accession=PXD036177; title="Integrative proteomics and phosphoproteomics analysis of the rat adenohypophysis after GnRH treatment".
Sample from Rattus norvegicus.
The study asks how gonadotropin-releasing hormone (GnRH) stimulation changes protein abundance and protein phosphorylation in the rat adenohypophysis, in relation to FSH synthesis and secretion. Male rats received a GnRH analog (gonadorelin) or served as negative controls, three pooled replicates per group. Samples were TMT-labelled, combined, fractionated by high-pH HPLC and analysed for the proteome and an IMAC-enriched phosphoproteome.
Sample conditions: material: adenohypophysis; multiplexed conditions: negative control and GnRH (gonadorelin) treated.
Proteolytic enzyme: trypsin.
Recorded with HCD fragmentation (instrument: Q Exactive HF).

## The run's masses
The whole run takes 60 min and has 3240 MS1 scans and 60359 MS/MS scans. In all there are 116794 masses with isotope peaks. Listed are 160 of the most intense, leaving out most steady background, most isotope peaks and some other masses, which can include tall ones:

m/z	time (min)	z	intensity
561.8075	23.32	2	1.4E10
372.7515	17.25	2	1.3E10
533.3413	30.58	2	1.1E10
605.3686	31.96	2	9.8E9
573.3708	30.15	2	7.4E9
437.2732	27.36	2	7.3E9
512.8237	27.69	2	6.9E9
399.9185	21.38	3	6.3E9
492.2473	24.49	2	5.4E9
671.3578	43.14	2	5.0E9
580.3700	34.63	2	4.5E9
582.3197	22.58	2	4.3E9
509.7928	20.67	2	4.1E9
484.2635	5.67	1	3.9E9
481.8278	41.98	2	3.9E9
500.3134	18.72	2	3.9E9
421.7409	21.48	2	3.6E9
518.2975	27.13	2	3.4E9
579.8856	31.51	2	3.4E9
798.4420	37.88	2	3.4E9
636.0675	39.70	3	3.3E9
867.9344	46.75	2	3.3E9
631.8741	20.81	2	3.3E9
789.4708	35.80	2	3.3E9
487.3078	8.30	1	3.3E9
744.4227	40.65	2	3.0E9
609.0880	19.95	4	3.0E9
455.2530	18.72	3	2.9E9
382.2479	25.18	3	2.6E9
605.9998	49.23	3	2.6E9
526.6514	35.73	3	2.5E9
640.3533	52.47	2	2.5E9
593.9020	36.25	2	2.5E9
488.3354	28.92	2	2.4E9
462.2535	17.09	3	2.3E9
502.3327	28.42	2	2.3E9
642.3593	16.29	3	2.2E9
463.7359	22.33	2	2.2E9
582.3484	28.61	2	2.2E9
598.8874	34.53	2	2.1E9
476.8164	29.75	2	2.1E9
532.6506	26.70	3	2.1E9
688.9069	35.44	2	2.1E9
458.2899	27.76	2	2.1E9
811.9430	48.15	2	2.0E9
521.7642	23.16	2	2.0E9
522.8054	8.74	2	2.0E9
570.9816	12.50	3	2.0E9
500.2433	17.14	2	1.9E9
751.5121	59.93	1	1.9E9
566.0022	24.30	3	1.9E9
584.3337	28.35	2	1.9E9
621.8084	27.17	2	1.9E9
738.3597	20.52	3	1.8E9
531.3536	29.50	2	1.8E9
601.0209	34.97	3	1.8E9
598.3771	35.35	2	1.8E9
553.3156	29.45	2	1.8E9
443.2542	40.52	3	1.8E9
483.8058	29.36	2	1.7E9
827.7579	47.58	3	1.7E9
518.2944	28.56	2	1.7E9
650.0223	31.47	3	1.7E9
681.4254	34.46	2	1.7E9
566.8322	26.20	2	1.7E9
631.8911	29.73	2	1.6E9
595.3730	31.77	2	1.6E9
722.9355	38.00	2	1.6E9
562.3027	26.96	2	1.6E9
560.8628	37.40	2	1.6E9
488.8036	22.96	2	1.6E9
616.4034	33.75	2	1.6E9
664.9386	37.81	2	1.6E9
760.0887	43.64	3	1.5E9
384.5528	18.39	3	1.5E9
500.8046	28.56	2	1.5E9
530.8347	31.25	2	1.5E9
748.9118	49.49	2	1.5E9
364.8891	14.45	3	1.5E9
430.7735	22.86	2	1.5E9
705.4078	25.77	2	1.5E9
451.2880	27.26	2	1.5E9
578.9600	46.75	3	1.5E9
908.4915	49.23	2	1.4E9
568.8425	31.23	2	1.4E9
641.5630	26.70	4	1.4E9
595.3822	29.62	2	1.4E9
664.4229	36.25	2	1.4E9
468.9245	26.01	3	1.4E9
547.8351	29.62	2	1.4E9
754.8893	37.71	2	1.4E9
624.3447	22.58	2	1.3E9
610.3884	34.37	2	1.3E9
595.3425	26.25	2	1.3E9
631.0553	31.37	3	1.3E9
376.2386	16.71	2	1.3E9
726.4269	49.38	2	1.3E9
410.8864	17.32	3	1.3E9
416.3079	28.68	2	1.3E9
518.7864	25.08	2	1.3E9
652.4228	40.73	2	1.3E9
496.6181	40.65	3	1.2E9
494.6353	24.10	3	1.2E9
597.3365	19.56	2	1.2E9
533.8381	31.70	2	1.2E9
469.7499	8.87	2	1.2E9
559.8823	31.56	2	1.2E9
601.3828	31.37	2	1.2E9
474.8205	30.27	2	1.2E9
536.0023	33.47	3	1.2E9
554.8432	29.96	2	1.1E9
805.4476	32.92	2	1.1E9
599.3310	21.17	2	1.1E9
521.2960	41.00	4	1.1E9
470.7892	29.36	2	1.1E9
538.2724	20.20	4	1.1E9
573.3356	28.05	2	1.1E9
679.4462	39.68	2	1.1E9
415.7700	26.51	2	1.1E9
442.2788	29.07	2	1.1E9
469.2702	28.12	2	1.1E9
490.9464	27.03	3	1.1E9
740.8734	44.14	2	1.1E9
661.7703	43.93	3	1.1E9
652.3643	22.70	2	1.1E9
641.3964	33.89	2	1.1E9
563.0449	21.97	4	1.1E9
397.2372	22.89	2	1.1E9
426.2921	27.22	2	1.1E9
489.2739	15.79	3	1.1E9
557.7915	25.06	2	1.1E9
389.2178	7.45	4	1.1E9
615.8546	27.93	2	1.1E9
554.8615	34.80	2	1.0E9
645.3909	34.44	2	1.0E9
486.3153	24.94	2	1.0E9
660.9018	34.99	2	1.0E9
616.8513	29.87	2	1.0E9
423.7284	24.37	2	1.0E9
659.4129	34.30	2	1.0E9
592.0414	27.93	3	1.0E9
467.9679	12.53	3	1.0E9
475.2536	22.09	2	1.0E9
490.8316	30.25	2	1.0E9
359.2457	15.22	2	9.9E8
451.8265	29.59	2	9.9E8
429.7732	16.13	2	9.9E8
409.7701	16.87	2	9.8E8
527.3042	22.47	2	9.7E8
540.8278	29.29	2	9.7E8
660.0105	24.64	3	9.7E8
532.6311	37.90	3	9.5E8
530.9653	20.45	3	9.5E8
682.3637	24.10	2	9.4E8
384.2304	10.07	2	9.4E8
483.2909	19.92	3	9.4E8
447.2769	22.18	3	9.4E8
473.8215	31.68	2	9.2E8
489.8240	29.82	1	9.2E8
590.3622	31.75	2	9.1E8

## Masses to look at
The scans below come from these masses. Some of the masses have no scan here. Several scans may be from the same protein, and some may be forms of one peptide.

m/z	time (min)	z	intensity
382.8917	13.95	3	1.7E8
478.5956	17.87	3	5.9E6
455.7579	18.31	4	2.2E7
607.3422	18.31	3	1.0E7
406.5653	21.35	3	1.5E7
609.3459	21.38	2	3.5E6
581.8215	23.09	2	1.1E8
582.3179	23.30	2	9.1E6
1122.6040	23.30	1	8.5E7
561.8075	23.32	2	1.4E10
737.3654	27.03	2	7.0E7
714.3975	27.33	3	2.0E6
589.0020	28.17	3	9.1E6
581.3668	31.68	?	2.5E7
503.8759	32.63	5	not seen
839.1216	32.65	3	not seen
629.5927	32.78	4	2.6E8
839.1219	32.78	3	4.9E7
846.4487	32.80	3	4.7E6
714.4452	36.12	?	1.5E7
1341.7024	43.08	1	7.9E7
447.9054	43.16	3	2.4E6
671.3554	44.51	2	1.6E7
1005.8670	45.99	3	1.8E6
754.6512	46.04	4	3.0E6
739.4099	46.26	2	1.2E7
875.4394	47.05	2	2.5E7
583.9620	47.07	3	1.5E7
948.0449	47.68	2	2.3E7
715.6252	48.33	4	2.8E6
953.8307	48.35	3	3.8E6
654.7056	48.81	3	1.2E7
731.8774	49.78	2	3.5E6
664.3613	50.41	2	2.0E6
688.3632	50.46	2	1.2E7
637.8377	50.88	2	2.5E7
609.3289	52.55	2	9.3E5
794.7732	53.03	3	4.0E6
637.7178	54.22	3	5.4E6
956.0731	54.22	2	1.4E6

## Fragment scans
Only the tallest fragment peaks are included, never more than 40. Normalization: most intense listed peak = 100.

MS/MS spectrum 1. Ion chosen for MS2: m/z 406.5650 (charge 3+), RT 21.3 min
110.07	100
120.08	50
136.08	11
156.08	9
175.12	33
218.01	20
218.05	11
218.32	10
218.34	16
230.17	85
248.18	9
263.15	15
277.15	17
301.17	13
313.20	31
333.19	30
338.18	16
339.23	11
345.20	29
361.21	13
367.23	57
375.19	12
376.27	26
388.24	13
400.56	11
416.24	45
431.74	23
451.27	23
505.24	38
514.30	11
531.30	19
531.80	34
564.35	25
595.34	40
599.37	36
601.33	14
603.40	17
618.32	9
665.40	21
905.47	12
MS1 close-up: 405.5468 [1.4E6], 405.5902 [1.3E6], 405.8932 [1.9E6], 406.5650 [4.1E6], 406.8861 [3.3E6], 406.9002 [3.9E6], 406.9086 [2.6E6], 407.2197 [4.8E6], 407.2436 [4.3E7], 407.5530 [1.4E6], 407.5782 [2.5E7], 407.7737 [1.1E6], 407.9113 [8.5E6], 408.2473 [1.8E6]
First choice: [+229.1629]-DAHTLIYR
Reliability: very likely
Protein: Mitochondrial ribosomal protein L39 (Mrpl39, A0A8I6A9P7)
Identified fragments:
  110.07 imm(H)
  136.08 imm(Y)
  175.12 y1
  230.17 cleaved tag
  277.15 b3++
  338.18 y2
  345.20 b1
  388.24 a2
  400.56 p-H2O+++
  416.24 b2
  451.27 y3
  564.35 y4
  665.40 y5
Looks chimeric with: [+229.1629]-HFSIGDASR/3 at m/z 406.89, with y3 333.19, y5 505.24, b2 514.30, b3 601.33, y6 618.32

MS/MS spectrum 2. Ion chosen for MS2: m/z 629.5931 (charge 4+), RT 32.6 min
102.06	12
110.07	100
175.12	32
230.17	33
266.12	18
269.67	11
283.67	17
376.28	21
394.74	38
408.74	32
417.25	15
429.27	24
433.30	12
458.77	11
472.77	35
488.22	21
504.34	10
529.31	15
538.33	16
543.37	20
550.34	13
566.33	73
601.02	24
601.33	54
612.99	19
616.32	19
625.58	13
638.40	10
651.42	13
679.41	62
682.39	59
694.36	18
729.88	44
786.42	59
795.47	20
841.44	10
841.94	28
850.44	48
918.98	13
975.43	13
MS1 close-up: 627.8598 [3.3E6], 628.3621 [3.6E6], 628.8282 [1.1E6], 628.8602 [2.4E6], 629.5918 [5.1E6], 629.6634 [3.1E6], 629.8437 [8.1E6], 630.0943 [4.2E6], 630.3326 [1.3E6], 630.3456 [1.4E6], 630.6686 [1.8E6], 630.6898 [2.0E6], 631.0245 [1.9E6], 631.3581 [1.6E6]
First choice: [+229.1629]-AQHLHQLAADTYK[+229.1629]EFER
Reliability: near certain
Protein: Somatotropin (Gh1, P01244)
Identified fragments:
  102.06 imm(E)
  110.07 imm(H)
  175.12 y1
  230.17 cleaved tag
  266.12 QH internal
  283.67 b3++
  408.74 b5++
  429.27 b2
  472.77 b6++
  529.31 b7++
  538.33 a3
  566.33 b3
  601.33 y7++
  612.99 y13+++
  679.41 b4
  694.36 y9++
  729.88 y10++
  786.42 y11++
  841.44 y12-H2O++
  841.94 y12-NH3++
  850.44 y12++
  918.98 y13++

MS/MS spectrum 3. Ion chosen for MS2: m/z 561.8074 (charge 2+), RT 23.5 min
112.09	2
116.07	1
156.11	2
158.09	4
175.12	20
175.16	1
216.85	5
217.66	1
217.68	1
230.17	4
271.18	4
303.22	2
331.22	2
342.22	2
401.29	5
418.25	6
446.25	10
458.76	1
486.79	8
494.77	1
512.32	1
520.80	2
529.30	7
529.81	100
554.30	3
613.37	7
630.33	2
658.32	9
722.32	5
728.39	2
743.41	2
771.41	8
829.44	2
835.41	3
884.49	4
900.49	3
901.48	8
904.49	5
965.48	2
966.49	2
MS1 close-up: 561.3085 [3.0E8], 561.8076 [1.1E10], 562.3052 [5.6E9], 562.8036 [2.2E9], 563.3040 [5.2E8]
First choice: [+229.1629]-TDM[+15.9949]ELLR
Reliability: near certain
Protein: Somatotropin (Gh1, P01244)
Identified fragments:
  112.09 imm(R-NH3)
  158.09 y1-NH3
  175.12 y1
  230.17 cleaved tag
  271.18 y2-NH3
  303.22 a1
  331.22 b1
  401.29 y3
  418.25 a2
  446.25 b2
  512.32 y4-H2O
  529.81 p-CH4SO++
  613.37 y5-CH4SO
  658.32 b4-CH4SO
  722.32 b4
  728.39 y6-CH4SO
  771.41 b5-CH4SO
  835.41 b5
  884.49 b6-CH4SO

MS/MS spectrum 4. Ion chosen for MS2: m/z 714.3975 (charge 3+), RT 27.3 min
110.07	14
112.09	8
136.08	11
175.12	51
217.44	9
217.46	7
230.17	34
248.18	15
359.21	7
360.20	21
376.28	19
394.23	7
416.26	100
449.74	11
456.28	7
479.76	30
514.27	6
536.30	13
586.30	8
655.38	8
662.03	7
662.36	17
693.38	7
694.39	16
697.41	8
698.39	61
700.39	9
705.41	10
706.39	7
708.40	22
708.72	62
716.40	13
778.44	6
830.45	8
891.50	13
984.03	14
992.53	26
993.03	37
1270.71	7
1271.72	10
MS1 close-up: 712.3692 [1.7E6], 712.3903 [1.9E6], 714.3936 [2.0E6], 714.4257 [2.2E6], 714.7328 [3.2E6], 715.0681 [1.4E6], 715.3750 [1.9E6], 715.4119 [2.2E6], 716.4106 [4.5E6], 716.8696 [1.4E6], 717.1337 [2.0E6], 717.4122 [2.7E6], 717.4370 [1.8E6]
First choice: no peptide assigned

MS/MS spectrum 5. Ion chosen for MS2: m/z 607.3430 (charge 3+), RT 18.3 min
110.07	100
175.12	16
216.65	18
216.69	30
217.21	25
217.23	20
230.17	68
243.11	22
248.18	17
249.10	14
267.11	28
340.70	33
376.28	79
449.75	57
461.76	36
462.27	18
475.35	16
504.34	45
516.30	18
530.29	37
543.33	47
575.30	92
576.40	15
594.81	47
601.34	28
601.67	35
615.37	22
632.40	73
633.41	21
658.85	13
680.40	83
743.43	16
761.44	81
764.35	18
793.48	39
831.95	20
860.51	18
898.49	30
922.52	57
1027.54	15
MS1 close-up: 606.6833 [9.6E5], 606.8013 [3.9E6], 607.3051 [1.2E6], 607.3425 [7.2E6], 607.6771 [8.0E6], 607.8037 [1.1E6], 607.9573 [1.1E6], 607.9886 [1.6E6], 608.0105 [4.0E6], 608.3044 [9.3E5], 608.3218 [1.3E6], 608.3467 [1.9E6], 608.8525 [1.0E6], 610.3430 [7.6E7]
First choice: [+229.1629]-LAEHIEHEQQK[+229.1629]
Reliability: near certain
Protein: Neurofibromin (Nf1, P97526)
Identified fragments:
  110.07 imm(H)
  230.17 cleaved tag
  249.10 EH-H2O internal
  267.11 EH internal
  340.70 b4++
  376.28 y1
  449.75 y5++
  461.76 b6++
  504.34 y2
  530.29 b7++
  543.33 b3
  594.81 b8++
  601.34 p-H2O+++
  601.67 p-NH3+++
  615.37 y3-NH3
  632.40 y3
  658.85 b9++
  680.40 b4
  743.43 y4-H2O
  761.44 y4
  793.48 b5
  898.49 y5
  922.52 b6
  1027.54 y6

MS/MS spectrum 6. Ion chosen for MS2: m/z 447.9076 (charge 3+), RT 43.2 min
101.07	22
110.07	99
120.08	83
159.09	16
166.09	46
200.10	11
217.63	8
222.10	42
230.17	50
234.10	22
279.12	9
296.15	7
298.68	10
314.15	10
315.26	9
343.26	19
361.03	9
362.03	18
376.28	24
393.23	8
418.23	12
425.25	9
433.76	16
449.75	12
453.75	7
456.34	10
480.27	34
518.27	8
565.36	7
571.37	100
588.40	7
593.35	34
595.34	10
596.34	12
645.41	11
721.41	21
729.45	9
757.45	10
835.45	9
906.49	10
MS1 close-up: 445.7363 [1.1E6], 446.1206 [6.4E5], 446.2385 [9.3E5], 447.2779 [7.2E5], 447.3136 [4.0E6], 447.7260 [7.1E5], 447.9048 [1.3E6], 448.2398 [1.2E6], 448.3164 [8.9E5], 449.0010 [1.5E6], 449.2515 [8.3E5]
First choice: [+229.1629]-YSIQNAQAAF
Reliability: near certain
Protein: Somatotropin (Gh1, P01244)
Identified fragments:
  101.07 imm(Q)
  120.08 imm(F)
  166.09 y1
  230.17 cleaved tag
  314.15 QNA internal
  393.23 b1
  480.27 b2
  565.36 a3
  593.35 b3
  721.41 b4
  835.45 b5
  906.49 b6

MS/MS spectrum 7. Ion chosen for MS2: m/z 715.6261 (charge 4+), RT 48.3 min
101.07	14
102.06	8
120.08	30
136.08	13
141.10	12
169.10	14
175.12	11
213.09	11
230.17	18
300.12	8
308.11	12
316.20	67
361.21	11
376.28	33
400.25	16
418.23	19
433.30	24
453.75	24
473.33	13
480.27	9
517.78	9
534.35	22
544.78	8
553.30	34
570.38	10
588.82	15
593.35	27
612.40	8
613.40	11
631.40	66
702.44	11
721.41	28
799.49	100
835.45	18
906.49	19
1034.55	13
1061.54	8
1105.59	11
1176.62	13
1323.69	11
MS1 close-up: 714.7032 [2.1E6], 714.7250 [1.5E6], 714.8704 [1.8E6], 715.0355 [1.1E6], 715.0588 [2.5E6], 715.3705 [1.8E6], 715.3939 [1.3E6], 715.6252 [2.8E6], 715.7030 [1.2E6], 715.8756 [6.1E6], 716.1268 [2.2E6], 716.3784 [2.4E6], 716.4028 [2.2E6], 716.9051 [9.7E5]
Relative to scan 6, this peptide measures about 1517.77 Da heavier. The peaks in common include scan 6's b2, b3, b4, b5 and b6.
First choice: [+229.1629]-YSIQNAQAAFC[+57.0215]FSETIPAPTGK[+229.1629]
Reliability: near certain
Protein: Somatotropin (Gh1, P01244)
Identified fragments:
  101.07 imm(Q)
  102.06 imm(E)
  120.08 imm(F)
  136.08 imm(Y)
  141.10 PA-CO internal
  169.10 PA internal
  230.17 cleaved tag
  308.11 FC[+57.0215] internal
  316.20 y4++
  376.28 y1
  400.25 y6++
  433.30 y2
  480.27 b2
  534.35 y3
  593.35 b3
  631.40 y4
  702.44 y5
  721.41 b4
  799.49 y6
  835.45 b5
  906.49 b6
  1034.55 b7
  1061.54 y18-NH3++
  1105.59 b8
  1176.62 b9
  1323.69 b10

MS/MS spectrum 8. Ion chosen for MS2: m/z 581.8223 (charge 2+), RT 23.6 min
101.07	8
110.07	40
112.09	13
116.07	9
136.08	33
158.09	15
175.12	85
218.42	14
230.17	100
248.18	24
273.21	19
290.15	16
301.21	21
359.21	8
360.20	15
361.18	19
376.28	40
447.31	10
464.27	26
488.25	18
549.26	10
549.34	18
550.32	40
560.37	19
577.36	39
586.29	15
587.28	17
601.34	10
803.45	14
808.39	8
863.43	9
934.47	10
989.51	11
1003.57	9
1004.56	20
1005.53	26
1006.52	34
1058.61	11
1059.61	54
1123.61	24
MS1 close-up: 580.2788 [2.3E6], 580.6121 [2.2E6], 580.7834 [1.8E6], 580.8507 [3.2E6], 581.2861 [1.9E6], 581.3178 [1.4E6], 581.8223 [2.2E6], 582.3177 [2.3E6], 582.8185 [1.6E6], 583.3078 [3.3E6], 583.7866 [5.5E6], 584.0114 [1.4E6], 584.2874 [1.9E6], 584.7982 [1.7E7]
First choice: [+229.1629]-AYIPEGQR
Reliability: very likely
Protein: Somatotropin (Gh1, P01244)
Identified fragments:
  101.07 imm(Q)
  112.09 imm(R-NH3)
  136.08 imm(Y)
  158.09 y1-NH3
  175.12 y1
  230.17 cleaved tag
  273.21 a1
  301.21 b1
  360.20 y3
  464.27 b2
  577.36 b3
  586.29 y5
  803.45 b5

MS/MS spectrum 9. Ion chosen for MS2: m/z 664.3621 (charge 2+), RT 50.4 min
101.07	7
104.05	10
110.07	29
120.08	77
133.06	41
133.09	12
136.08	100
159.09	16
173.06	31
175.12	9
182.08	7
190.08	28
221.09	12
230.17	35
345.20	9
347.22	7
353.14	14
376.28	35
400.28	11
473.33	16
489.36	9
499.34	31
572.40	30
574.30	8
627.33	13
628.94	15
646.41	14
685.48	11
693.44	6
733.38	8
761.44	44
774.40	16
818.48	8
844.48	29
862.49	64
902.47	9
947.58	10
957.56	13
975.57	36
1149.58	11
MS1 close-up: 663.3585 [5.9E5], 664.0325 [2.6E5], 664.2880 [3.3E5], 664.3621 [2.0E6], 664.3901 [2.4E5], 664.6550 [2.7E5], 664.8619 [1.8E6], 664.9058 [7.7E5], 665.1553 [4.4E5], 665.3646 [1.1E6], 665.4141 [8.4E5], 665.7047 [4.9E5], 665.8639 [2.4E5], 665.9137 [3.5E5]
First choice: [+229.1629]-GLVFDTLYGN
Reliability: near certain
Protein: Cytosolic purine 5'-nucleotidase (Nt5c2, D3ZMY7)
Identified fragments:
  120.08 imm(F)
  133.06 y1
  136.08 imm(Y)
  173.06 y2-NH3
  190.08 y2
  221.09 YG internal
  230.17 cleaved tag
  353.14 y3
  400.28 b2
  499.34 b3
  646.41 b4
  761.44 b5
  844.48 b6-H2O
  862.49 b6
  947.58 a7
  957.56 b7-H2O
  975.57 b7

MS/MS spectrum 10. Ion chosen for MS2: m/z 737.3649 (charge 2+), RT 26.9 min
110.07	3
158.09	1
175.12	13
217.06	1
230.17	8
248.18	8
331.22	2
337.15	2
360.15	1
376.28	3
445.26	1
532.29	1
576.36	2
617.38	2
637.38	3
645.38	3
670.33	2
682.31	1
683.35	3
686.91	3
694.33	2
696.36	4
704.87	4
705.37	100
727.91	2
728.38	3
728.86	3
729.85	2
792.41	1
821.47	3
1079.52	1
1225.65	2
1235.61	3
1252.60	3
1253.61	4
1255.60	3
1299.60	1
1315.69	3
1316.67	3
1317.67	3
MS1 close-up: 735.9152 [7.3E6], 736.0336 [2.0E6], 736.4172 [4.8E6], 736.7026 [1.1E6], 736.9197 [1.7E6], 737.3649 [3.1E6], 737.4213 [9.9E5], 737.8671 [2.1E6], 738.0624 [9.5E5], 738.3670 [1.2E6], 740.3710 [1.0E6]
First choice: [+229.1629]-TNSLM[+15.9949]FGTSDR
Reliability: very likely
Protein: Somatotropin (Gh1, P01244)
Identified fragments:
  158.09 y1-NH3
  175.12 y1
  230.17 cleaved tag
  331.22 b1
  360.15 y3-NH3
  445.26 b2
  532.29 b3
  617.38 a4
  645.38 b4
  682.31 y6
  705.37 p-CH4SO++
  728.86 p-NH3++
  792.41 b5
  1079.52 b8-H2O
  1235.61 b10-CH4SO
  1299.60 b10

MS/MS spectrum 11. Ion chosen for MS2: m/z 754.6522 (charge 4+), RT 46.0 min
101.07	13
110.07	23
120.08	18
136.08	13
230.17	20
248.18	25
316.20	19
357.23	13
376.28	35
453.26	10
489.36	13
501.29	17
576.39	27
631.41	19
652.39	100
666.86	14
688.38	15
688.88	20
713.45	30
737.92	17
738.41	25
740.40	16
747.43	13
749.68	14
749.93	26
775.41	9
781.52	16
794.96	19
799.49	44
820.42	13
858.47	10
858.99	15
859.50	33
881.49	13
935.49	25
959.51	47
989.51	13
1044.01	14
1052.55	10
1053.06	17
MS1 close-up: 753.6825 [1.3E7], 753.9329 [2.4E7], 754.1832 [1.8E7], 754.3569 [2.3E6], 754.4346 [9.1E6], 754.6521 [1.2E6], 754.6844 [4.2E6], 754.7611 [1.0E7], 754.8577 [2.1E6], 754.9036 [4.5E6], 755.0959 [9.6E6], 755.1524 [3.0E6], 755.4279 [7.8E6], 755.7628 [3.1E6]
Against scan 7, the neutral mass is about 156.10 Da heavier. Recurring here: scan 7's y1, y4++ and y6.
First choice: [+229.1629]-RYSIQNAQAAFC[+57.0215]FSETIPAPTGK[+229.1629]
Reliability: very likely
Protein: Somatotropin (Gh1, P01244)
Identified fragments:
  101.07 imm(Q)
  120.08 imm(F)
  136.08 imm(Y)
  230.17 cleaved tag
  316.20 y4++
  376.28 y1
  666.86 b10++
  688.88 y11++
  740.40 b11++
  799.49 y6
  820.42 b12++
  859.50 b5-H2O

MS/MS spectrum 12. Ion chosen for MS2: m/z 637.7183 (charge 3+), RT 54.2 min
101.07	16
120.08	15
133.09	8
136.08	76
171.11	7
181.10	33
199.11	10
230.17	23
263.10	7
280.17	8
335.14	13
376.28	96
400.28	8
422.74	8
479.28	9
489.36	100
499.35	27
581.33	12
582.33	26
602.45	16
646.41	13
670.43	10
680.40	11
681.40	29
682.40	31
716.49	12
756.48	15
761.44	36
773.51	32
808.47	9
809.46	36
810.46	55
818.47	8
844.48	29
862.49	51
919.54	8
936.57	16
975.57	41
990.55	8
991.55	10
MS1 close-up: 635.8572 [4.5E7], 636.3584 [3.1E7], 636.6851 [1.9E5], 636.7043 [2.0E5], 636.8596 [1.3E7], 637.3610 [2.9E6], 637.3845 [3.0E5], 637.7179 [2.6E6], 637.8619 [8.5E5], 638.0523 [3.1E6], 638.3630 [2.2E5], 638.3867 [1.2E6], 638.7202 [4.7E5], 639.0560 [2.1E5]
Relative to scan 9, this peptide measures about 583.42 Da heavier. Recurring here: scan 9's b2, b3, b4, b5, b6 and b7. Moved by the same mass: that scan's y1 to 716.49 (y4 here), y2 to 773.51 (y5 here), y3 to 936.57 (y6 here).
First choice: [+229.1629]-GLVFDTLYGNLLK[+229.1629]
Reliability: near certain
Protein: Cytosolic purine 5'-nucleotidase (Nt5c2, D3ZMY7)
Identified fragments:
  120.08 imm(F)
  136.08 imm(Y)
  230.17 cleaved tag
  263.10 FD internal
  335.14 YGN internal
  376.28 y1
  400.28 b2
  489.36 y2
  499.35 b3
  602.45 y3
  646.41 b4
  716.49 y4
  756.48 y5-NH3
  761.44 b5
  773.51 y5
  844.48 b6-H2O
  862.49 b6
  919.54 y6-NH3
  936.57 y6
  975.57 b7

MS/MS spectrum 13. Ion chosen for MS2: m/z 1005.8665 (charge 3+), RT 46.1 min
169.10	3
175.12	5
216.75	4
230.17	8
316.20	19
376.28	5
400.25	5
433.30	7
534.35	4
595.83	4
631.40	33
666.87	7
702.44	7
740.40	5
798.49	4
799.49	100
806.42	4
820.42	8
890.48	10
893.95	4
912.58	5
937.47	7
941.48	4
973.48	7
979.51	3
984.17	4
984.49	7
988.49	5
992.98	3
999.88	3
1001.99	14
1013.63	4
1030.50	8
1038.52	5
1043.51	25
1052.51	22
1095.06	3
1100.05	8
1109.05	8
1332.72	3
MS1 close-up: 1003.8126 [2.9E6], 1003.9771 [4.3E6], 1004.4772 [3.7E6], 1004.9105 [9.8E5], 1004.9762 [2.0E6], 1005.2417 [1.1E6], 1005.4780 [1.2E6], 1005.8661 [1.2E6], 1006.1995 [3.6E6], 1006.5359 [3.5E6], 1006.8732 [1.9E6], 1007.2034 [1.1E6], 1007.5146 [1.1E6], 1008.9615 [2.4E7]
Same neutral mass as scan 11, at another charge and at about the same time. Shared peaks include scan 11's b10++, b11++, b12++, y1, y4++ and y6.
First choice: [+229.1629]-RYSIQNAQAAFC[+57.0215]FSETIPAPTGK[+229.1629]
Reliability: near certain
Protein: Somatotropin (Gh1, P01244)
Identified fragments:
  169.10 PA internal
  230.17 cleaved tag
  316.20 y4++
  376.28 y1
  400.25 y6++
  433.30 y2
  534.35 y3
  595.83 b8++
  631.40 y4
  666.87 b10++
  702.44 y5
  740.40 b11++
  799.49 y6
  820.42 b12++
  893.95 b13++
  912.58 y7
  937.47 b14++
  992.98 b15-H2O++
  1001.99 b15++
  1013.63 y8
  1043.51 b16-H2O++
  1052.51 b16++
  1100.05 b17-H2O++
  1109.05 b17++
  1332.72 b10

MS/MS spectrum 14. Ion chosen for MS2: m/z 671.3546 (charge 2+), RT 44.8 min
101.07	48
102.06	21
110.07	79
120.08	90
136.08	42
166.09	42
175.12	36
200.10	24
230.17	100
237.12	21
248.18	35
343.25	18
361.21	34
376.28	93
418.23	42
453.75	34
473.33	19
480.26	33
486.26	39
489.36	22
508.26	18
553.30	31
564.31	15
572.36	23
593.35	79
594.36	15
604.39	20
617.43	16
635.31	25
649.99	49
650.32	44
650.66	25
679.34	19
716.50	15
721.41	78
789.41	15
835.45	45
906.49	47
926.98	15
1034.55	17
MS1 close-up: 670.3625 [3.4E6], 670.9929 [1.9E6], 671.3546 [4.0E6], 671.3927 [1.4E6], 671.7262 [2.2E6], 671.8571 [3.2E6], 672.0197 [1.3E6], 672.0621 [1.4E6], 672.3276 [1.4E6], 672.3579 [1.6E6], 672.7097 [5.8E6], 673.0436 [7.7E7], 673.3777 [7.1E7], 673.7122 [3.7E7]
The same neutral mass as scan 6, in a different charge state, but 2 min later. The peaks in common include scan 6's b2, b3, b4, b5, b6 and y1.
First choice: [+229.1629]-YSIQNAQAAF
Reliability: near certain
Protein: Somatotropin (Gh1, P01244)
Identified fragments:
  101.07 imm(Q)
  120.08 imm(F)
  136.08 imm(Y)
  166.09 y1
  230.17 cleaved tag
  237.12 y2
  480.26 b2
  593.35 b3
  721.41 b4
  835.45 b5
  906.49 b6
  1034.55 b7

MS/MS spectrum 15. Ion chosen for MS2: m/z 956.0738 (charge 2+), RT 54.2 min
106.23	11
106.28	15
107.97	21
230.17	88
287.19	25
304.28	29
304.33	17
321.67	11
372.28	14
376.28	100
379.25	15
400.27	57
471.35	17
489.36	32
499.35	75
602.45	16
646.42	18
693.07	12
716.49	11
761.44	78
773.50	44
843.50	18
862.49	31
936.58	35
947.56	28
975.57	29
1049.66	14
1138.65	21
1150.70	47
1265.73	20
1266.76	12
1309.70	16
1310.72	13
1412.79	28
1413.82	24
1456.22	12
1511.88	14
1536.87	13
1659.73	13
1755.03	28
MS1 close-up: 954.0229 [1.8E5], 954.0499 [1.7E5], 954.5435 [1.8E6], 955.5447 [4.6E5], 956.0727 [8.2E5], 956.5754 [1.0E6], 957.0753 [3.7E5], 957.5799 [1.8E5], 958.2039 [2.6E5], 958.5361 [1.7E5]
Same neutral mass as scan 12, at another charge and at about the same time. The peaks in common include that scan's b6, b7, y1, y2, y3, y4, y5 and y6.
First choice: [+229.1629]-GLVFDTLYGNLLK[+229.1629]
Reliability: near certain
Protein: Cytosolic purine 5'-nucleotidase (Nt5c2, D3ZMY7)
Identified fragments:
  230.17 cleaved tag
  287.19 b1
  372.28 a2
  376.28 y1
  400.27 b2
  471.35 a3
  489.36 y2
  499.35 b3
  602.45 y3
  646.42 b4
  716.49 y4
  761.44 b5
  773.50 y5
  862.49 b6
  936.58 y6
  947.56 p-NH3++
  975.57 b7
  1049.66 y7
  1138.65 b8
  1150.70 y8
  1265.73 y9
  1309.70 b10
  1412.79 y10
  1511.88 y11

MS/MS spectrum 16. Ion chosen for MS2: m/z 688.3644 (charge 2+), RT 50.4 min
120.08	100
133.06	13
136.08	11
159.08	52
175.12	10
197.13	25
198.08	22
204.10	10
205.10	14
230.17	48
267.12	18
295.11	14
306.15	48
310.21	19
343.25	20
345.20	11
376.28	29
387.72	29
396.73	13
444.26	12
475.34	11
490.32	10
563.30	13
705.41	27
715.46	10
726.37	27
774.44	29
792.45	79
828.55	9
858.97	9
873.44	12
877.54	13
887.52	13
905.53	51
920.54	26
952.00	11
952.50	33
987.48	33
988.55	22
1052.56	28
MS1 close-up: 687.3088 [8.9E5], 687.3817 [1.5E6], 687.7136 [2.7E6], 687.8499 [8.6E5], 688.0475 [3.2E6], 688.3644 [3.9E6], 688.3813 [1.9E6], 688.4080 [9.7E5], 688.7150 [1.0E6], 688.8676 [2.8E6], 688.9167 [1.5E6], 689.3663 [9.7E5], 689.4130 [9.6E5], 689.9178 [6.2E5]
First choice: [+229.1629]-IFTNSLM[+15.9949]FGT
Reliability: near certain
Protein: Somatotropin (Gh1, P01244)
Identified fragments:
  120.08 imm(F)
  159.08 y2-H2O
  205.10 FG internal
  230.17 cleaved tag
  267.12 M[+15.9949]F-CO internal
  295.11 M[+15.9949]F internal
  306.15 y3-H2O
  343.25 b1
  490.32 b2
  705.41 b4
  774.44 b5-H2O
  792.45 b5
  877.54 a6
  887.52 b6-H2O
  905.53 b6
  1052.56 b7

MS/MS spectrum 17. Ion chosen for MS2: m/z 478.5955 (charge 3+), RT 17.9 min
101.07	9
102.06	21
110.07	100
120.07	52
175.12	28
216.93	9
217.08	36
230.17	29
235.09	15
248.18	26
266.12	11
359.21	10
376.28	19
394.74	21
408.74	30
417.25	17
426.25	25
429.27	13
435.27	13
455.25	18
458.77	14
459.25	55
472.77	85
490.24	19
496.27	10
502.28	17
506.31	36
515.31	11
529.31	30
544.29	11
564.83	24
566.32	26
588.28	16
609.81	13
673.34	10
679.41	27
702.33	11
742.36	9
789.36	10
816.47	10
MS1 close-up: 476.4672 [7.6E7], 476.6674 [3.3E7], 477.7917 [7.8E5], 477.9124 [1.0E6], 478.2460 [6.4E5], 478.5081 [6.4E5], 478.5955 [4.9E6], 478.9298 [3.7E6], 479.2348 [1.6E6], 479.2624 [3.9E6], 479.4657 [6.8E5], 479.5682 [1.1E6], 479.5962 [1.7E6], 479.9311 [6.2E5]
Against scan 2, this peptide measures about 1081.58 Da lighter. Recurring here: scan 2's b2, b3, b4, b5++, b6++ and b7++.
First choice: [+229.1629]-AQHLHQLAADT
Reliability: near certain
Protein: Somatotropin (Gh1, P01244)
Identified fragments:
  101.07 imm(Q)
  102.06 y1-H2O
  110.07 imm(H)
  120.07 y1
  217.08 y2-H2O
  230.17 cleaved tag
  235.09 y2
  266.12 QH internal
  408.74 b5++
  429.27 b2
  472.77 b6++
  529.31 b7++
  564.83 b8++
  566.32 b3
  679.41 b4
  816.47 b5

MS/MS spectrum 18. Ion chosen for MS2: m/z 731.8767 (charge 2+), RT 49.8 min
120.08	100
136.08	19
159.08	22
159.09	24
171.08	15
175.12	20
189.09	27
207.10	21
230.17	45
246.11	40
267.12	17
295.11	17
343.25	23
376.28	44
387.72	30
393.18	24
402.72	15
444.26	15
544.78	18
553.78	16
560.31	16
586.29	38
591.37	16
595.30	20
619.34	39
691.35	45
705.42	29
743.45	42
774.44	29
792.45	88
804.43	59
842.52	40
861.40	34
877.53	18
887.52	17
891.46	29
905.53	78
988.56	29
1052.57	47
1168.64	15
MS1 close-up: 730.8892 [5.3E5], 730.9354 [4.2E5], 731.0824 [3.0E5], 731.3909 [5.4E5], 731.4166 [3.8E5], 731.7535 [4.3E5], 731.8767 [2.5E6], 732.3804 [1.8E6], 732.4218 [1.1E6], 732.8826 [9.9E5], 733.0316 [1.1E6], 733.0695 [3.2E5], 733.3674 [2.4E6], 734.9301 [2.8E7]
Relative to scan 16, this peptide measures about 87.02 Da heavier. The peaks in common include scan 16's b1, b4, b5, b6 and b7.
First choice: [+229.1629]-IFTNSLM[+15.9949]FGTS
Reliability: near certain
Protein: Somatotropin (Gh1, P01244)
Identified fragments:
  120.08 imm(F)
  159.08 GT internal
  189.09 y2-H2O
  207.10 y2
  230.17 cleaved tag
  246.11 y3-H2O
  267.12 M[+15.9949]F-CO internal
  295.11 M[+15.9949]F internal
  343.25 b1
  393.18 y4-H2O
  591.37 b3
  705.42 b4
  774.44 b5-H2O
  792.45 b5
  877.53 a6
  887.52 b6-H2O
  905.53 b6
  988.56 b7-CH4SO
  1052.57 b7

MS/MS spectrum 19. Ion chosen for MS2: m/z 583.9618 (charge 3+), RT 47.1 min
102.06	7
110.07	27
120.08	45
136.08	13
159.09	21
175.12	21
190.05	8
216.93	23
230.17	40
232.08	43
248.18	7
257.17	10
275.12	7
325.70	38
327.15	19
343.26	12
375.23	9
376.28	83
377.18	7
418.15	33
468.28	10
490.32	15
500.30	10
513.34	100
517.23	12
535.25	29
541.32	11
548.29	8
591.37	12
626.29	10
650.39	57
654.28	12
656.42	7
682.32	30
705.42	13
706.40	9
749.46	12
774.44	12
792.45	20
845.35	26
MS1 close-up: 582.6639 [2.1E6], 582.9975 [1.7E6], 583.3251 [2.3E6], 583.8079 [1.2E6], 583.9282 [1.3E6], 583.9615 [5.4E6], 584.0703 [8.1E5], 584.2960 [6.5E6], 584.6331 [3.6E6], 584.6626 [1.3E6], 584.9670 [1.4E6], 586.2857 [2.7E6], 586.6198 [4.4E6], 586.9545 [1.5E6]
Relative to scan 18, the neutral mass is about 287.12 Da heavier. Recurring here: that scan's b1, b3, b4 and b5.
First choice: [+229.1629]-IFTNSLM[+31.9898]FGTSDR
Reliability: very likely
Protein: Somatotropin (Gh1, P01244)
Identified fragments:
  120.08 imm(F)
  175.12 y1
  230.17 cleaved tag
  343.26 b1
  377.18 y3
  535.25 y5
  591.37 b3
  682.32 y6
  705.42 b4
  774.44 b5-H2O
  792.45 b5
  845.35 y7

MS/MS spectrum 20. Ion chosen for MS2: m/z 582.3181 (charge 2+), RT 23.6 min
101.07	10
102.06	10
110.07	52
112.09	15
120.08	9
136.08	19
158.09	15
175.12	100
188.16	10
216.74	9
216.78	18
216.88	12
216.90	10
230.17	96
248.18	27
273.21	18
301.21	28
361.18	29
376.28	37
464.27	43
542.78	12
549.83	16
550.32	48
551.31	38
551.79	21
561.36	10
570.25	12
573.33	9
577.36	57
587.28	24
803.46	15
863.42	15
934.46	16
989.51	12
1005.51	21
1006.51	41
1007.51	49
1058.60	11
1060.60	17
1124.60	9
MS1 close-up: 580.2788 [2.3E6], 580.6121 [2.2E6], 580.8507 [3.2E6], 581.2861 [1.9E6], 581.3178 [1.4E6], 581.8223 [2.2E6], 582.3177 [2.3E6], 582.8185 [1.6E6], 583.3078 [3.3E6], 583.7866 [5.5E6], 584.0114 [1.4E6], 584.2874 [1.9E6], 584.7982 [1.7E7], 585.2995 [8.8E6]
Against scan 8, the neutral mass is about 0.99 Da heavier. Recurring here: that scan's b1, b2, b3, b5 and y1. Moved by the same mass: that scan's y3 to 361.18, y5 to 587.28.
First choice: [+229.1629]-AYIPEGQ[+0.9840]R
Reliability: near certain
Protein: Somatotropin (Gh1, P01244)
Identified fragments:
  102.06 imm(E)
  112.09 imm(R-NH3)
  136.08 imm(Y)
  158.09 y1-NH3
  175.12 y1
  230.17 cleaved tag
  273.21 a1
  301.21 b1
  361.18 y3
  464.27 b2
  570.25 y5-NH3
  577.36 b3
  587.28 y5
  803.46 b5
  863.42 y7
  989.51 b7

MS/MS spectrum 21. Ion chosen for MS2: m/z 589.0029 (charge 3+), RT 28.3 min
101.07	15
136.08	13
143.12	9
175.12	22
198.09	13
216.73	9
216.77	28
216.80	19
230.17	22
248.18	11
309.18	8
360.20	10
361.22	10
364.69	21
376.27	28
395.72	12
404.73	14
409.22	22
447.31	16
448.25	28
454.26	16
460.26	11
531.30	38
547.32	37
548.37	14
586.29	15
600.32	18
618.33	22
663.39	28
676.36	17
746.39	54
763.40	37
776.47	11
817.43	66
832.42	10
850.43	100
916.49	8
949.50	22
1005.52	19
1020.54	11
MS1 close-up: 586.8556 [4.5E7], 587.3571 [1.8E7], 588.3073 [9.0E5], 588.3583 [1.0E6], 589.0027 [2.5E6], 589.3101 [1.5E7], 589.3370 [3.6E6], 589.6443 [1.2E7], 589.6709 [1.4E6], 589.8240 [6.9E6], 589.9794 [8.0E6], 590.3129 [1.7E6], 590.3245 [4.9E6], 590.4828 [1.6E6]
First choice: [+229.1629]-SHLGTTYLDTAK[+229.1629]
Reliability: near certain
Protein: Integrator complex subunit 6 (Ints6, A0A8I6AP01)
Identified fragments:
  136.08 imm(Y)
  230.17 cleaved tag
  376.27 y1
  404.73 b6-H2O++
  447.31 y2
  454.26 b2
  600.32 b9-H2O++
  663.39 y4
  776.47 y5
Looks chimeric with: [+229.1629]-ETASQAVSSEVSSVR/3 at m/z 589.31, with y1 175.12, y3 361.22, y4 448.25, b2 460.26, b3 531.30, y5 547.32, b4 618.33, y6 676.36, b5 746.39, y7 763.40, b6 817.43, y8 850.43, b7 916.49, y9 949.50, y10 1020.54

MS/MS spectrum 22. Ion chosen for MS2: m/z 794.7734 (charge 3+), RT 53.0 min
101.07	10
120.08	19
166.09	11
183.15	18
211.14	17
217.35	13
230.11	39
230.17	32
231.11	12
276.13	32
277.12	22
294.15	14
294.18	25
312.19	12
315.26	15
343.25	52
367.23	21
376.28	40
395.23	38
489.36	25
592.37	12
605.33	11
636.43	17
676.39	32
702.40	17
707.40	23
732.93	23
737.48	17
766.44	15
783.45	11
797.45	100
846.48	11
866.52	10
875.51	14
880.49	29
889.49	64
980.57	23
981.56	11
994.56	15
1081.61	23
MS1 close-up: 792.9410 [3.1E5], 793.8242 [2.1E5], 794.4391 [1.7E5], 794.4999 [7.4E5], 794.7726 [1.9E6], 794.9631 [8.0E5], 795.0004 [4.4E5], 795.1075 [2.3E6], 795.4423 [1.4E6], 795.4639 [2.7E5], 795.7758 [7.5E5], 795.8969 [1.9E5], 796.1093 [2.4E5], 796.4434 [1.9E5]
First choice: [+229.1629]-LPFDK[+229.1629]YELEPSPLTQF
Reliability: near certain
Protein: Integrator complex subunit 6 (Ints6, A0A8I6AP01)
Identified fragments:
  101.07 imm(Q)
  120.08 imm(F)
  166.09 y1
  183.15 PL-CO internal
  211.14 PL internal
  230.11 TQ internal
  230.17 cleaved tag
  276.13 y2-H2O
  277.12 y2-NH3
  294.15 y2
  294.18 PLT-H2O internal
  312.19 PLT internal
  315.26 a1
  343.25 b1
  605.33 y5
  676.39 b7++
  702.40 b4
  732.93 b8++
  797.45 b9++
  880.49 b11-H2O++
  889.49 b11++
  994.56 b13++

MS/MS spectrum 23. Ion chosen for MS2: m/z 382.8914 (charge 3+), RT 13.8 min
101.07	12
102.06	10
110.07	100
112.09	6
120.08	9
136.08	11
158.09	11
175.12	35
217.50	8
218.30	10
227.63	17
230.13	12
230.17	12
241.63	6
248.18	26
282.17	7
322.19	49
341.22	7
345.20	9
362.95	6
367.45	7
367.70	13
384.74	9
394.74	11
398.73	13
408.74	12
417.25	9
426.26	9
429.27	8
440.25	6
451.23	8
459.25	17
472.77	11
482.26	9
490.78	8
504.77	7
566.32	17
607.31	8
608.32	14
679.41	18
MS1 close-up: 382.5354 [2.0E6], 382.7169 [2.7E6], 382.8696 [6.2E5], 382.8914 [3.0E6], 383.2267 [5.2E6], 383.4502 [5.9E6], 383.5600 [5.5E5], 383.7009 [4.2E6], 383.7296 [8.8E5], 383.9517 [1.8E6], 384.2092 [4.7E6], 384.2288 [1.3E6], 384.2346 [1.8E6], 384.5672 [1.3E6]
Compared with scan 17, the neutral mass is about 287.11 Da lighter. Recurring here: that scan's b2, b3, b4, b5++ and b6++.
First choice: [+229.1629]-AQHLHQLA
Reliability: very likely
Protein: Somatotropin (Gh1, P01244)
Identified fragments:
  101.07 imm(Q)
  110.07 imm(H)
  230.17 cleaved tag
  408.74 b5++
  429.27 b2
  451.23 y4-NH3
  472.77 b6++
  566.32 b3
  679.41 b4

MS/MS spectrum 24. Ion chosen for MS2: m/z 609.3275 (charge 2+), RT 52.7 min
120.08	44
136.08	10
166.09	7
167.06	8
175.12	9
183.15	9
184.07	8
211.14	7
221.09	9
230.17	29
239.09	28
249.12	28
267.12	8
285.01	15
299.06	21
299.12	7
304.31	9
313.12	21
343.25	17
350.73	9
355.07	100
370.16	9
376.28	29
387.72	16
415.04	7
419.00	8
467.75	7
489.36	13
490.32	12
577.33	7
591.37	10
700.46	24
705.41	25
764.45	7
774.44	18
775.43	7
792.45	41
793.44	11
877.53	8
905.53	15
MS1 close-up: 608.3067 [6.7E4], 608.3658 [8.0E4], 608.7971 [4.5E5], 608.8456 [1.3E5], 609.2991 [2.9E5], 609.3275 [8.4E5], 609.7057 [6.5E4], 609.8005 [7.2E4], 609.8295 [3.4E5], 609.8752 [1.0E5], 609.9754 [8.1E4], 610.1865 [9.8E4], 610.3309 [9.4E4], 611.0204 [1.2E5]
Against scan 16, the neutral mass is about 158.07 Da lighter. Shared peaks include that scan's b1, b2, b4, b5 and b6.
First choice: [+229.1629]-IFTNSLM[+15.9949]F
Reliability: near certain
Protein: Somatotropin (Gh1, P01244)
Identified fragments:
  120.08 imm(F)
  166.09 y1
  230.17 cleaved tag
  249.12 y2-CH4SO
  313.12 y2
  343.25 b1
  490.32 b2
  577.33 p-CH4SO++
  591.37 b3
  705.41 b4
  774.44 b5-H2O
  775.43 b5-NH3
  792.45 b5
  877.53 a6
  905.53 b6

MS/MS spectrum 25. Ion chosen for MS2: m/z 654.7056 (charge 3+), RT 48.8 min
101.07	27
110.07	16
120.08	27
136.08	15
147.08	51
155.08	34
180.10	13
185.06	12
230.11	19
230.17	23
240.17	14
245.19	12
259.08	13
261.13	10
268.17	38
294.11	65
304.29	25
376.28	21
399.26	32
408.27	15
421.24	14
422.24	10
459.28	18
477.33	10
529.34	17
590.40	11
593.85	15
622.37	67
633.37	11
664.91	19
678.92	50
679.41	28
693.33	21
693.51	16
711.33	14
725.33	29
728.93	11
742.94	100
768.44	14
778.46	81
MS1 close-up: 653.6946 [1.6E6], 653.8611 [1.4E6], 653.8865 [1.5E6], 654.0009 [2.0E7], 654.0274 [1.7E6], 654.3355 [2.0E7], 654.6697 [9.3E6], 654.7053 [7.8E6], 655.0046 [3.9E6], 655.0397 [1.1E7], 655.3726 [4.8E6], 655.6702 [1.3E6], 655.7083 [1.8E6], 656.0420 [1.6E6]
First choice: [+229.1629]-LK[+229.1629]DLEEGIQALM[+15.9949]Q
Reliability: near certain
Protein: Somatotropin (Gh1, P01244)
Identified fragments:
  101.07 imm(Q)
  147.08 y1
  230.11 y2-CH4SO
  230.17 cleaved tag
  261.13 LM[+15.9949] internal
  294.11 y2
  408.27 b3++
  529.34 b5++
  593.85 b6++
  622.37 b7++
  633.37 p-CH4SO+++
  742.94 b9++
  778.46 b10++

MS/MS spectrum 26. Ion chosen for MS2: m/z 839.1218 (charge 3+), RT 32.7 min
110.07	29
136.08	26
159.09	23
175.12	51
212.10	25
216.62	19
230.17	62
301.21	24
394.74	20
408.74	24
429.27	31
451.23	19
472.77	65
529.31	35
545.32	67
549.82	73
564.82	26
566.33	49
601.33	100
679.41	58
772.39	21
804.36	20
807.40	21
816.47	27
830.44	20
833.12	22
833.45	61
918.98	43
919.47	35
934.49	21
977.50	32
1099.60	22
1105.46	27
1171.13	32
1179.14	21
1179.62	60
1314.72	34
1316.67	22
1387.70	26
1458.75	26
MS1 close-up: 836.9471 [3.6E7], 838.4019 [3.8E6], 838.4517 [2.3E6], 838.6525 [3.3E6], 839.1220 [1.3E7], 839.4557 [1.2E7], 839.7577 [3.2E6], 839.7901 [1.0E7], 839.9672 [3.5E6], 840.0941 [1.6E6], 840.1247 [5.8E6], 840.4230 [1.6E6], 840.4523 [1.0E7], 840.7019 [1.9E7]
Same neutral mass as scan 2, in a different charge state and at about the same time. Recurring here: scan 2's b3, b4, b5++, b6++, b7++, y1, y7++ and y13++.
First choice: [+229.1629]-AQHLHQLAADTYK[+229.1629]EFER
Reliability: near certain
Protein: Somatotropin (Gh1, P01244)
Identified fragments:
  110.07 imm(H)
  136.08 imm(Y)
  175.12 y1
  230.17 cleaved tag
  301.21 b1
  408.74 b5++
  429.27 b2
  451.23 y3
  472.77 b6++
  529.31 b7++
  564.82 b8++
  566.33 b3
  601.33 y7++
  679.41 b4
  816.47 b5
  833.12 p-H2O+++
  833.45 p-NH3+++
  918.98 y13++
  1171.13 b16++
  1314.72 b10
  1316.67 y8
  1387.70 y9
  1458.75 y10

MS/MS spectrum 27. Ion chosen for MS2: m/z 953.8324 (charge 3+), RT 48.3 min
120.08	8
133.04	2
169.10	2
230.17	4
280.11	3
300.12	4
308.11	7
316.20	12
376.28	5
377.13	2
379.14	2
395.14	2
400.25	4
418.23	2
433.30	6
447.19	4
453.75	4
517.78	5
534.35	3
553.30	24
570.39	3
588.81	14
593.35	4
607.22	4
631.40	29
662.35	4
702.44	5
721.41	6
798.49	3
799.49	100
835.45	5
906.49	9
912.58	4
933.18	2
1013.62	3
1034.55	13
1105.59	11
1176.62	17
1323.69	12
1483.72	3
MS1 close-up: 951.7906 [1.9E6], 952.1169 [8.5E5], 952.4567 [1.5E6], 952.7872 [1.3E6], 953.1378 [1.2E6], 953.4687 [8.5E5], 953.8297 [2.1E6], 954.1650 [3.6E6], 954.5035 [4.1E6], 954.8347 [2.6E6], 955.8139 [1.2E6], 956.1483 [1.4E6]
Same neutral mass as scan 7, at another charge and at about the same time. Recurring here: that scan's y1, y2, y3, y4, y4++, y5, y6 and y6++.
First choice: [+229.1629]-YSIQNAQAAFC[+57.0215]FSETIPAPTGK[+229.1629]
Reliability: near certain
Protein: Somatotropin (Gh1, P01244)
Identified fragments:
  120.08 imm(F)
  133.04 imm(C(cam))
  169.10 PA internal
  230.17 cleaved tag
  280.11 FC[+57.0215]-CO internal
  308.11 FC[+57.0215] internal
  316.20 y4++
  376.28 y1
  377.13 C[+57.0215]FS-H2O internal
  379.14 AFC[+57.0215] internal
  395.14 C[+57.0215]FS internal
  400.25 y6++
  433.30 y2
  534.35 y3
  593.35 b3
  631.40 y4
  702.44 y5
  721.41 b4
  799.49 y6
  835.45 b5
  906.49 b6
  912.58 y7
  1013.62 y8
  1034.55 b7
  1105.59 b8
  1176.62 b9
  1323.69 b10
  1483.72 b11

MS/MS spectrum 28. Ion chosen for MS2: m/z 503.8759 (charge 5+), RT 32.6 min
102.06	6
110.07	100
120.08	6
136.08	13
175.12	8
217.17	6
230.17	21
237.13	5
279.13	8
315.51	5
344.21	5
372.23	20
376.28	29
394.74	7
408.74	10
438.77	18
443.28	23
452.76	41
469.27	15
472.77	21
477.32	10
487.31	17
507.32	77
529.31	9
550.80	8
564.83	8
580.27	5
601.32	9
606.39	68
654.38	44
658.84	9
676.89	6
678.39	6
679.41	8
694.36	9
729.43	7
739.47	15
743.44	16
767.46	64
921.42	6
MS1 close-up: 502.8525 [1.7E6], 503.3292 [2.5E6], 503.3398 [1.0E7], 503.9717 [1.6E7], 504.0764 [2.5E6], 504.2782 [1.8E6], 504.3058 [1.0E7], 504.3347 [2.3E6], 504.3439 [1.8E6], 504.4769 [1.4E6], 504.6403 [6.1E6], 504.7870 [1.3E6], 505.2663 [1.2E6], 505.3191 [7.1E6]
The same neutral mass as scan 2, at another charge and at about the same time. Recurring here: that scan's b4, b5++, b6++, b7++, y1, y7++ and y9++.
First choice: [+229.1629]-AQHLHQLAADTYK[+229.1629]EFER
Reliability: near certain
Protein: Somatotropin (Gh1, P01244)
Identified fragments:
  102.06 imm(E)
  110.07 imm(H)
  120.08 imm(F)
  136.08 imm(Y)
  175.12 y1
  230.17 cleaved tag
  315.51 b6+++
  408.74 b5++
  469.27 y5++
  472.77 b6++
  529.31 b7++
  550.80 y6++
  564.83 b8++
  580.27 y4
  601.32 y7++
  658.84 y8++
  679.41 b4
  694.36 y9++
Looks chimeric with: [+229.1629]-NVPNLHVMK[+229.1629]/3 at m/z 503.97, with y1 376.28, b2 443.28, y2 507.32, y3 606.39, b4 654.38, y4 743.44, b5 767.46

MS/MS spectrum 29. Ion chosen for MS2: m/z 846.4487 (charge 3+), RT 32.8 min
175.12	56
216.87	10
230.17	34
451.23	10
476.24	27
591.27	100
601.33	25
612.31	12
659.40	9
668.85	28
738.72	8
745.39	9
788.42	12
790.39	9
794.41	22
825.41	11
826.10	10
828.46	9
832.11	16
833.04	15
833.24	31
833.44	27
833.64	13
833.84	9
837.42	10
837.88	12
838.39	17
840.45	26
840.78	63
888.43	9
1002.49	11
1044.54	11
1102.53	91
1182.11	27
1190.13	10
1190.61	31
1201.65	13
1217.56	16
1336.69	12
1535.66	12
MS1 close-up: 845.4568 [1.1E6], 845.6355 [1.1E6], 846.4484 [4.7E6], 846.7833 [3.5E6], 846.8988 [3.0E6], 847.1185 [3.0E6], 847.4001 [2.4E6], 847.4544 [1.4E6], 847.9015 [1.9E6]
First choice: unassigned

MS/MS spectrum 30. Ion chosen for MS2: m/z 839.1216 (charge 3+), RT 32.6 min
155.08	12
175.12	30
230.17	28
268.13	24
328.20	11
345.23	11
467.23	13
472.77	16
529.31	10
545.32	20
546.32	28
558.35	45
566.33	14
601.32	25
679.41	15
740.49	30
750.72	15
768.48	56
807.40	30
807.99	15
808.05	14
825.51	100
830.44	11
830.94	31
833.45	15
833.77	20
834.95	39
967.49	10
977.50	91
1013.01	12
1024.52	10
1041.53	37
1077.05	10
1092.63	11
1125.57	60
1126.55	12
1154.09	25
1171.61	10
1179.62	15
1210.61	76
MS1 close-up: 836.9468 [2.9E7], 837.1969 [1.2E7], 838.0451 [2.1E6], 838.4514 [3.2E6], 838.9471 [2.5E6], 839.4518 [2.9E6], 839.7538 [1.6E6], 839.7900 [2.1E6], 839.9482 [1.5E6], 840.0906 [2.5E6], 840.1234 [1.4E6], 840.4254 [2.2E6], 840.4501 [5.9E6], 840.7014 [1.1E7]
The same neutral mass as scan 28, in a different charge state and at about the same time. Shared peaks include scan 28's b4, b6++, b7++, y1 and y7++.
First choice: [+229.1629]-AQHLHQLAADTYK[+229.1629]EFER
Reliability: very likely
Protein: Somatotropin (Gh1, P01244)
Identified fragments:
  175.12 y1
  230.17 cleaved tag
  472.77 b6++
  529.31 b7++
  566.33 b3
  601.32 y7++
  679.41 b4
  833.45 p-NH3+++

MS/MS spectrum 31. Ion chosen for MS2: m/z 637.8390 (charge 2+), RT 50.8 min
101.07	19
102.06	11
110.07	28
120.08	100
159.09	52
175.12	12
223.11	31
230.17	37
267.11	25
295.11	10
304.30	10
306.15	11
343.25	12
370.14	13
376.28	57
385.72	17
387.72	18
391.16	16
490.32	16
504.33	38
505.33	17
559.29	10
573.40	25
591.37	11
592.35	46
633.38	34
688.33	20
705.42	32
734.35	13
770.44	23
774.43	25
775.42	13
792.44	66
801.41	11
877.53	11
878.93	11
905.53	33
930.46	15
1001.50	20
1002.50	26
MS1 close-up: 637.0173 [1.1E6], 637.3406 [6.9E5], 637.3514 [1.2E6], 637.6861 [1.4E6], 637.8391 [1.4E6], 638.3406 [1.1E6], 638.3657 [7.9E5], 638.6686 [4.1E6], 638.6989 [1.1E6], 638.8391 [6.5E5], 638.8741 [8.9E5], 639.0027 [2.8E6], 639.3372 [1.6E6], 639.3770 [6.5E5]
Against scan 24, this peptide measures about 57.02 Da heavier. The peaks in common include that scan's b1, b2, b3, b4, b5 and b6. Moved by the same mass: scan 24's y1 to 223.11 (y2 here), y2 to 370.14 (y3 here).
First choice: [+229.1629]-IFTNSLM[+15.9949]FG
Reliability: near certain
Protein: Somatotropin (Gh1, P01244)
Identified fragments:
  120.08 imm(F)
  223.11 y2
  230.17 cleaved tag
  306.15 y3-CH4SO
  343.25 b1
  370.14 y3
  490.32 b2
  591.37 b3
  705.42 b4
  774.43 b5-H2O
  775.42 b5-NH3
  792.44 b5
  877.53 a6
  905.53 b6

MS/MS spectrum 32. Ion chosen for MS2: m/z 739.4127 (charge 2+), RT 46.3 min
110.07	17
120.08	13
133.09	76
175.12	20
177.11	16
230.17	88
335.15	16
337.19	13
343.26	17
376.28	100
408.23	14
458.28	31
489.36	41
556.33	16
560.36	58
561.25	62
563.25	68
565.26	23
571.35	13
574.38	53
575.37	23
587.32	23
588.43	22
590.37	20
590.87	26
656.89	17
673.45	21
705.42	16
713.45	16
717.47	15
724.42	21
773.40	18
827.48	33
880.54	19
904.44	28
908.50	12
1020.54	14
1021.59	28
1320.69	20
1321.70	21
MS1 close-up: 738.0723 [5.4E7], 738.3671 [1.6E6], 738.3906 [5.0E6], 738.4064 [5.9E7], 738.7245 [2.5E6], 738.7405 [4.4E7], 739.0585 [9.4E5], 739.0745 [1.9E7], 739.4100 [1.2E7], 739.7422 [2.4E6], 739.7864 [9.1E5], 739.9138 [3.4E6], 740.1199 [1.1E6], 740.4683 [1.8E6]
First choice: [+229.1629]-LDEWMPTK[+229.1629]
Reliability: near certain
Protein: Mitochondrial ribosomal protein L39 (Mrpl39, A0A8I6A9P7)
Identified fragments:
  230.17 cleaved tag
  343.26 b1
  376.28 y1
  458.28 b2
  574.38 y3
  587.32 b3
  705.42 y4
  773.40 b4
  904.44 b5
  1020.54 y6

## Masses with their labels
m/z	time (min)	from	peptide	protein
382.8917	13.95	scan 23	[+229.1629]-AQHLHQLA	Gh1
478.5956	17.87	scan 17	[+229.1629]-AQHLHQLAADT	Gh1
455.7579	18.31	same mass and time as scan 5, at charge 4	[+229.1629]-LAEHIEHEQQK[+229.1629]	Nf1
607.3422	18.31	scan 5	[+229.1629]-LAEHIEHEQQK[+229.1629]	Nf1
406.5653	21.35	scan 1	[+229.1629]-DAHTLIYR	Mrpl39
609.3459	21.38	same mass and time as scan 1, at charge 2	[+229.1629]-DAHTLIYR	Mrpl39
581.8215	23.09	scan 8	[+229.1629]-AYIPEGQR	Gh1
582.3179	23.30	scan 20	[+229.1629]-AYIPEGQ[+0.9840]R	Gh1
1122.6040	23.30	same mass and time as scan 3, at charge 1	[+229.1629]-TDM[+15.9949]ELLR	Gh1
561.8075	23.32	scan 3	[+229.1629]-TDM[+15.9949]ELLR	Gh1
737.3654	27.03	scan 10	[+229.1629]-TNSLM[+15.9949]FGTSDR	Gh1
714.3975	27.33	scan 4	no label	-
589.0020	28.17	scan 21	[+229.1629]-SHLGTTYLDTAK[+229.1629]	Ints6
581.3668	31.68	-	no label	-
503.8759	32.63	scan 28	[+229.1629]-AQHLHQLAADTYK[+229.1629]EFER	Gh1
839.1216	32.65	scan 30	[+229.1629]-AQHLHQLAADTYK[+229.1629]EFER	Gh1
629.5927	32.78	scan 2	[+229.1629]-AQHLHQLAADTYK[+229.1629]EFER	Gh1
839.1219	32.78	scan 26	[+229.1629]-AQHLHQLAADTYK[+229.1629]EFER	Gh1
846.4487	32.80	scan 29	no label	-
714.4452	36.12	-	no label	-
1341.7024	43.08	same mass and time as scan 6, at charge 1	[+229.1629]-YSIQNAQAAF	Gh1
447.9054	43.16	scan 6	[+229.1629]-YSIQNAQAAF	Gh1
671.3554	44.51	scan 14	[+229.1629]-YSIQNAQAAF	Gh1
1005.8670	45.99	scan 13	[+229.1629]-RYSIQNAQAAFC[+57.0215]FSETIPAPTGK[+229.1629]	Gh1
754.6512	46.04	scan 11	[+229.1629]-RYSIQNAQAAFC[+57.0215]FSETIPAPTGK[+229.1629]	Gh1
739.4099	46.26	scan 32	[+229.1629]-LDEWMPTK[+229.1629]	Mrpl39
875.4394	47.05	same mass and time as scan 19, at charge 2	[+229.1629]-IFTNSLM[+31.9898]FGTSDR	Gh1
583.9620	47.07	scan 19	[+229.1629]-IFTNSLM[+31.9898]FGTSDR	Gh1
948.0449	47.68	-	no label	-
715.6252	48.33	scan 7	[+229.1629]-YSIQNAQAAFC[+57.0215]FSETIPAPTGK[+229.1629]	Gh1
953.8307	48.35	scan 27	[+229.1629]-YSIQNAQAAFC[+57.0215]FSETIPAPTGK[+229.1629]	Gh1
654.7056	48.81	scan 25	[+229.1629]-LK[+229.1629]DLEEGIQALM[+15.9949]Q	Gh1
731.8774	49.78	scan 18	[+229.1629]-IFTNSLM[+15.9949]FGTS	Gh1
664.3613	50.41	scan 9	[+229.1629]-GLVFDTLYGN	Nt5c2
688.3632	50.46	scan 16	[+229.1629]-IFTNSLM[+15.9949]FGT	Gh1
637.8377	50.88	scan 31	[+229.1629]-IFTNSLM[+15.9949]FG	Gh1
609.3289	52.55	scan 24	[+229.1629]-IFTNSLM[+15.9949]F	Gh1
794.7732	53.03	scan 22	[+229.1629]-LPFDK[+229.1629]YELEPSPLTQF	Ints6
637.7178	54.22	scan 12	[+229.1629]-GLVFDTLYGNLLK[+229.1629]	Nt5c2
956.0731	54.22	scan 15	[+229.1629]-GLVFDTLYGNLLK[+229.1629]	Nt5c2

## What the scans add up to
- Scans 1 and 32: 2 peptides of Mitochondrial ribosomal protein L39 (Mrpl39, A0A8I6A9P7). These scans cover residues 186-193 and 202-209 of its 338 residues.
- Scans 2, 3, 6, 7, 8, 10, 11, 13, 14, 16, 17, 18, 19, 20, 23, 24, 25, 26, 27, 28, 30 and 31: 15 peptides of Somatotropin (Gh1, P01244). These scans cover residues 43-89, 96-102, 121-133 and 138-150 of its 216 residues.
- Scans 9, 12 and 15: 2 peptides of Cytosolic purine 5'-nucleotidase (Nt5c2, D3ZMY7). These scans cover residues 99-111 of its 560 residues.
- Scans 21 and 22: 2 peptides of Integrator complex subunit 6 (Ints6, A0A8I6AP01). These scans cover residues 18-29 and 322-337 of its 883 residues.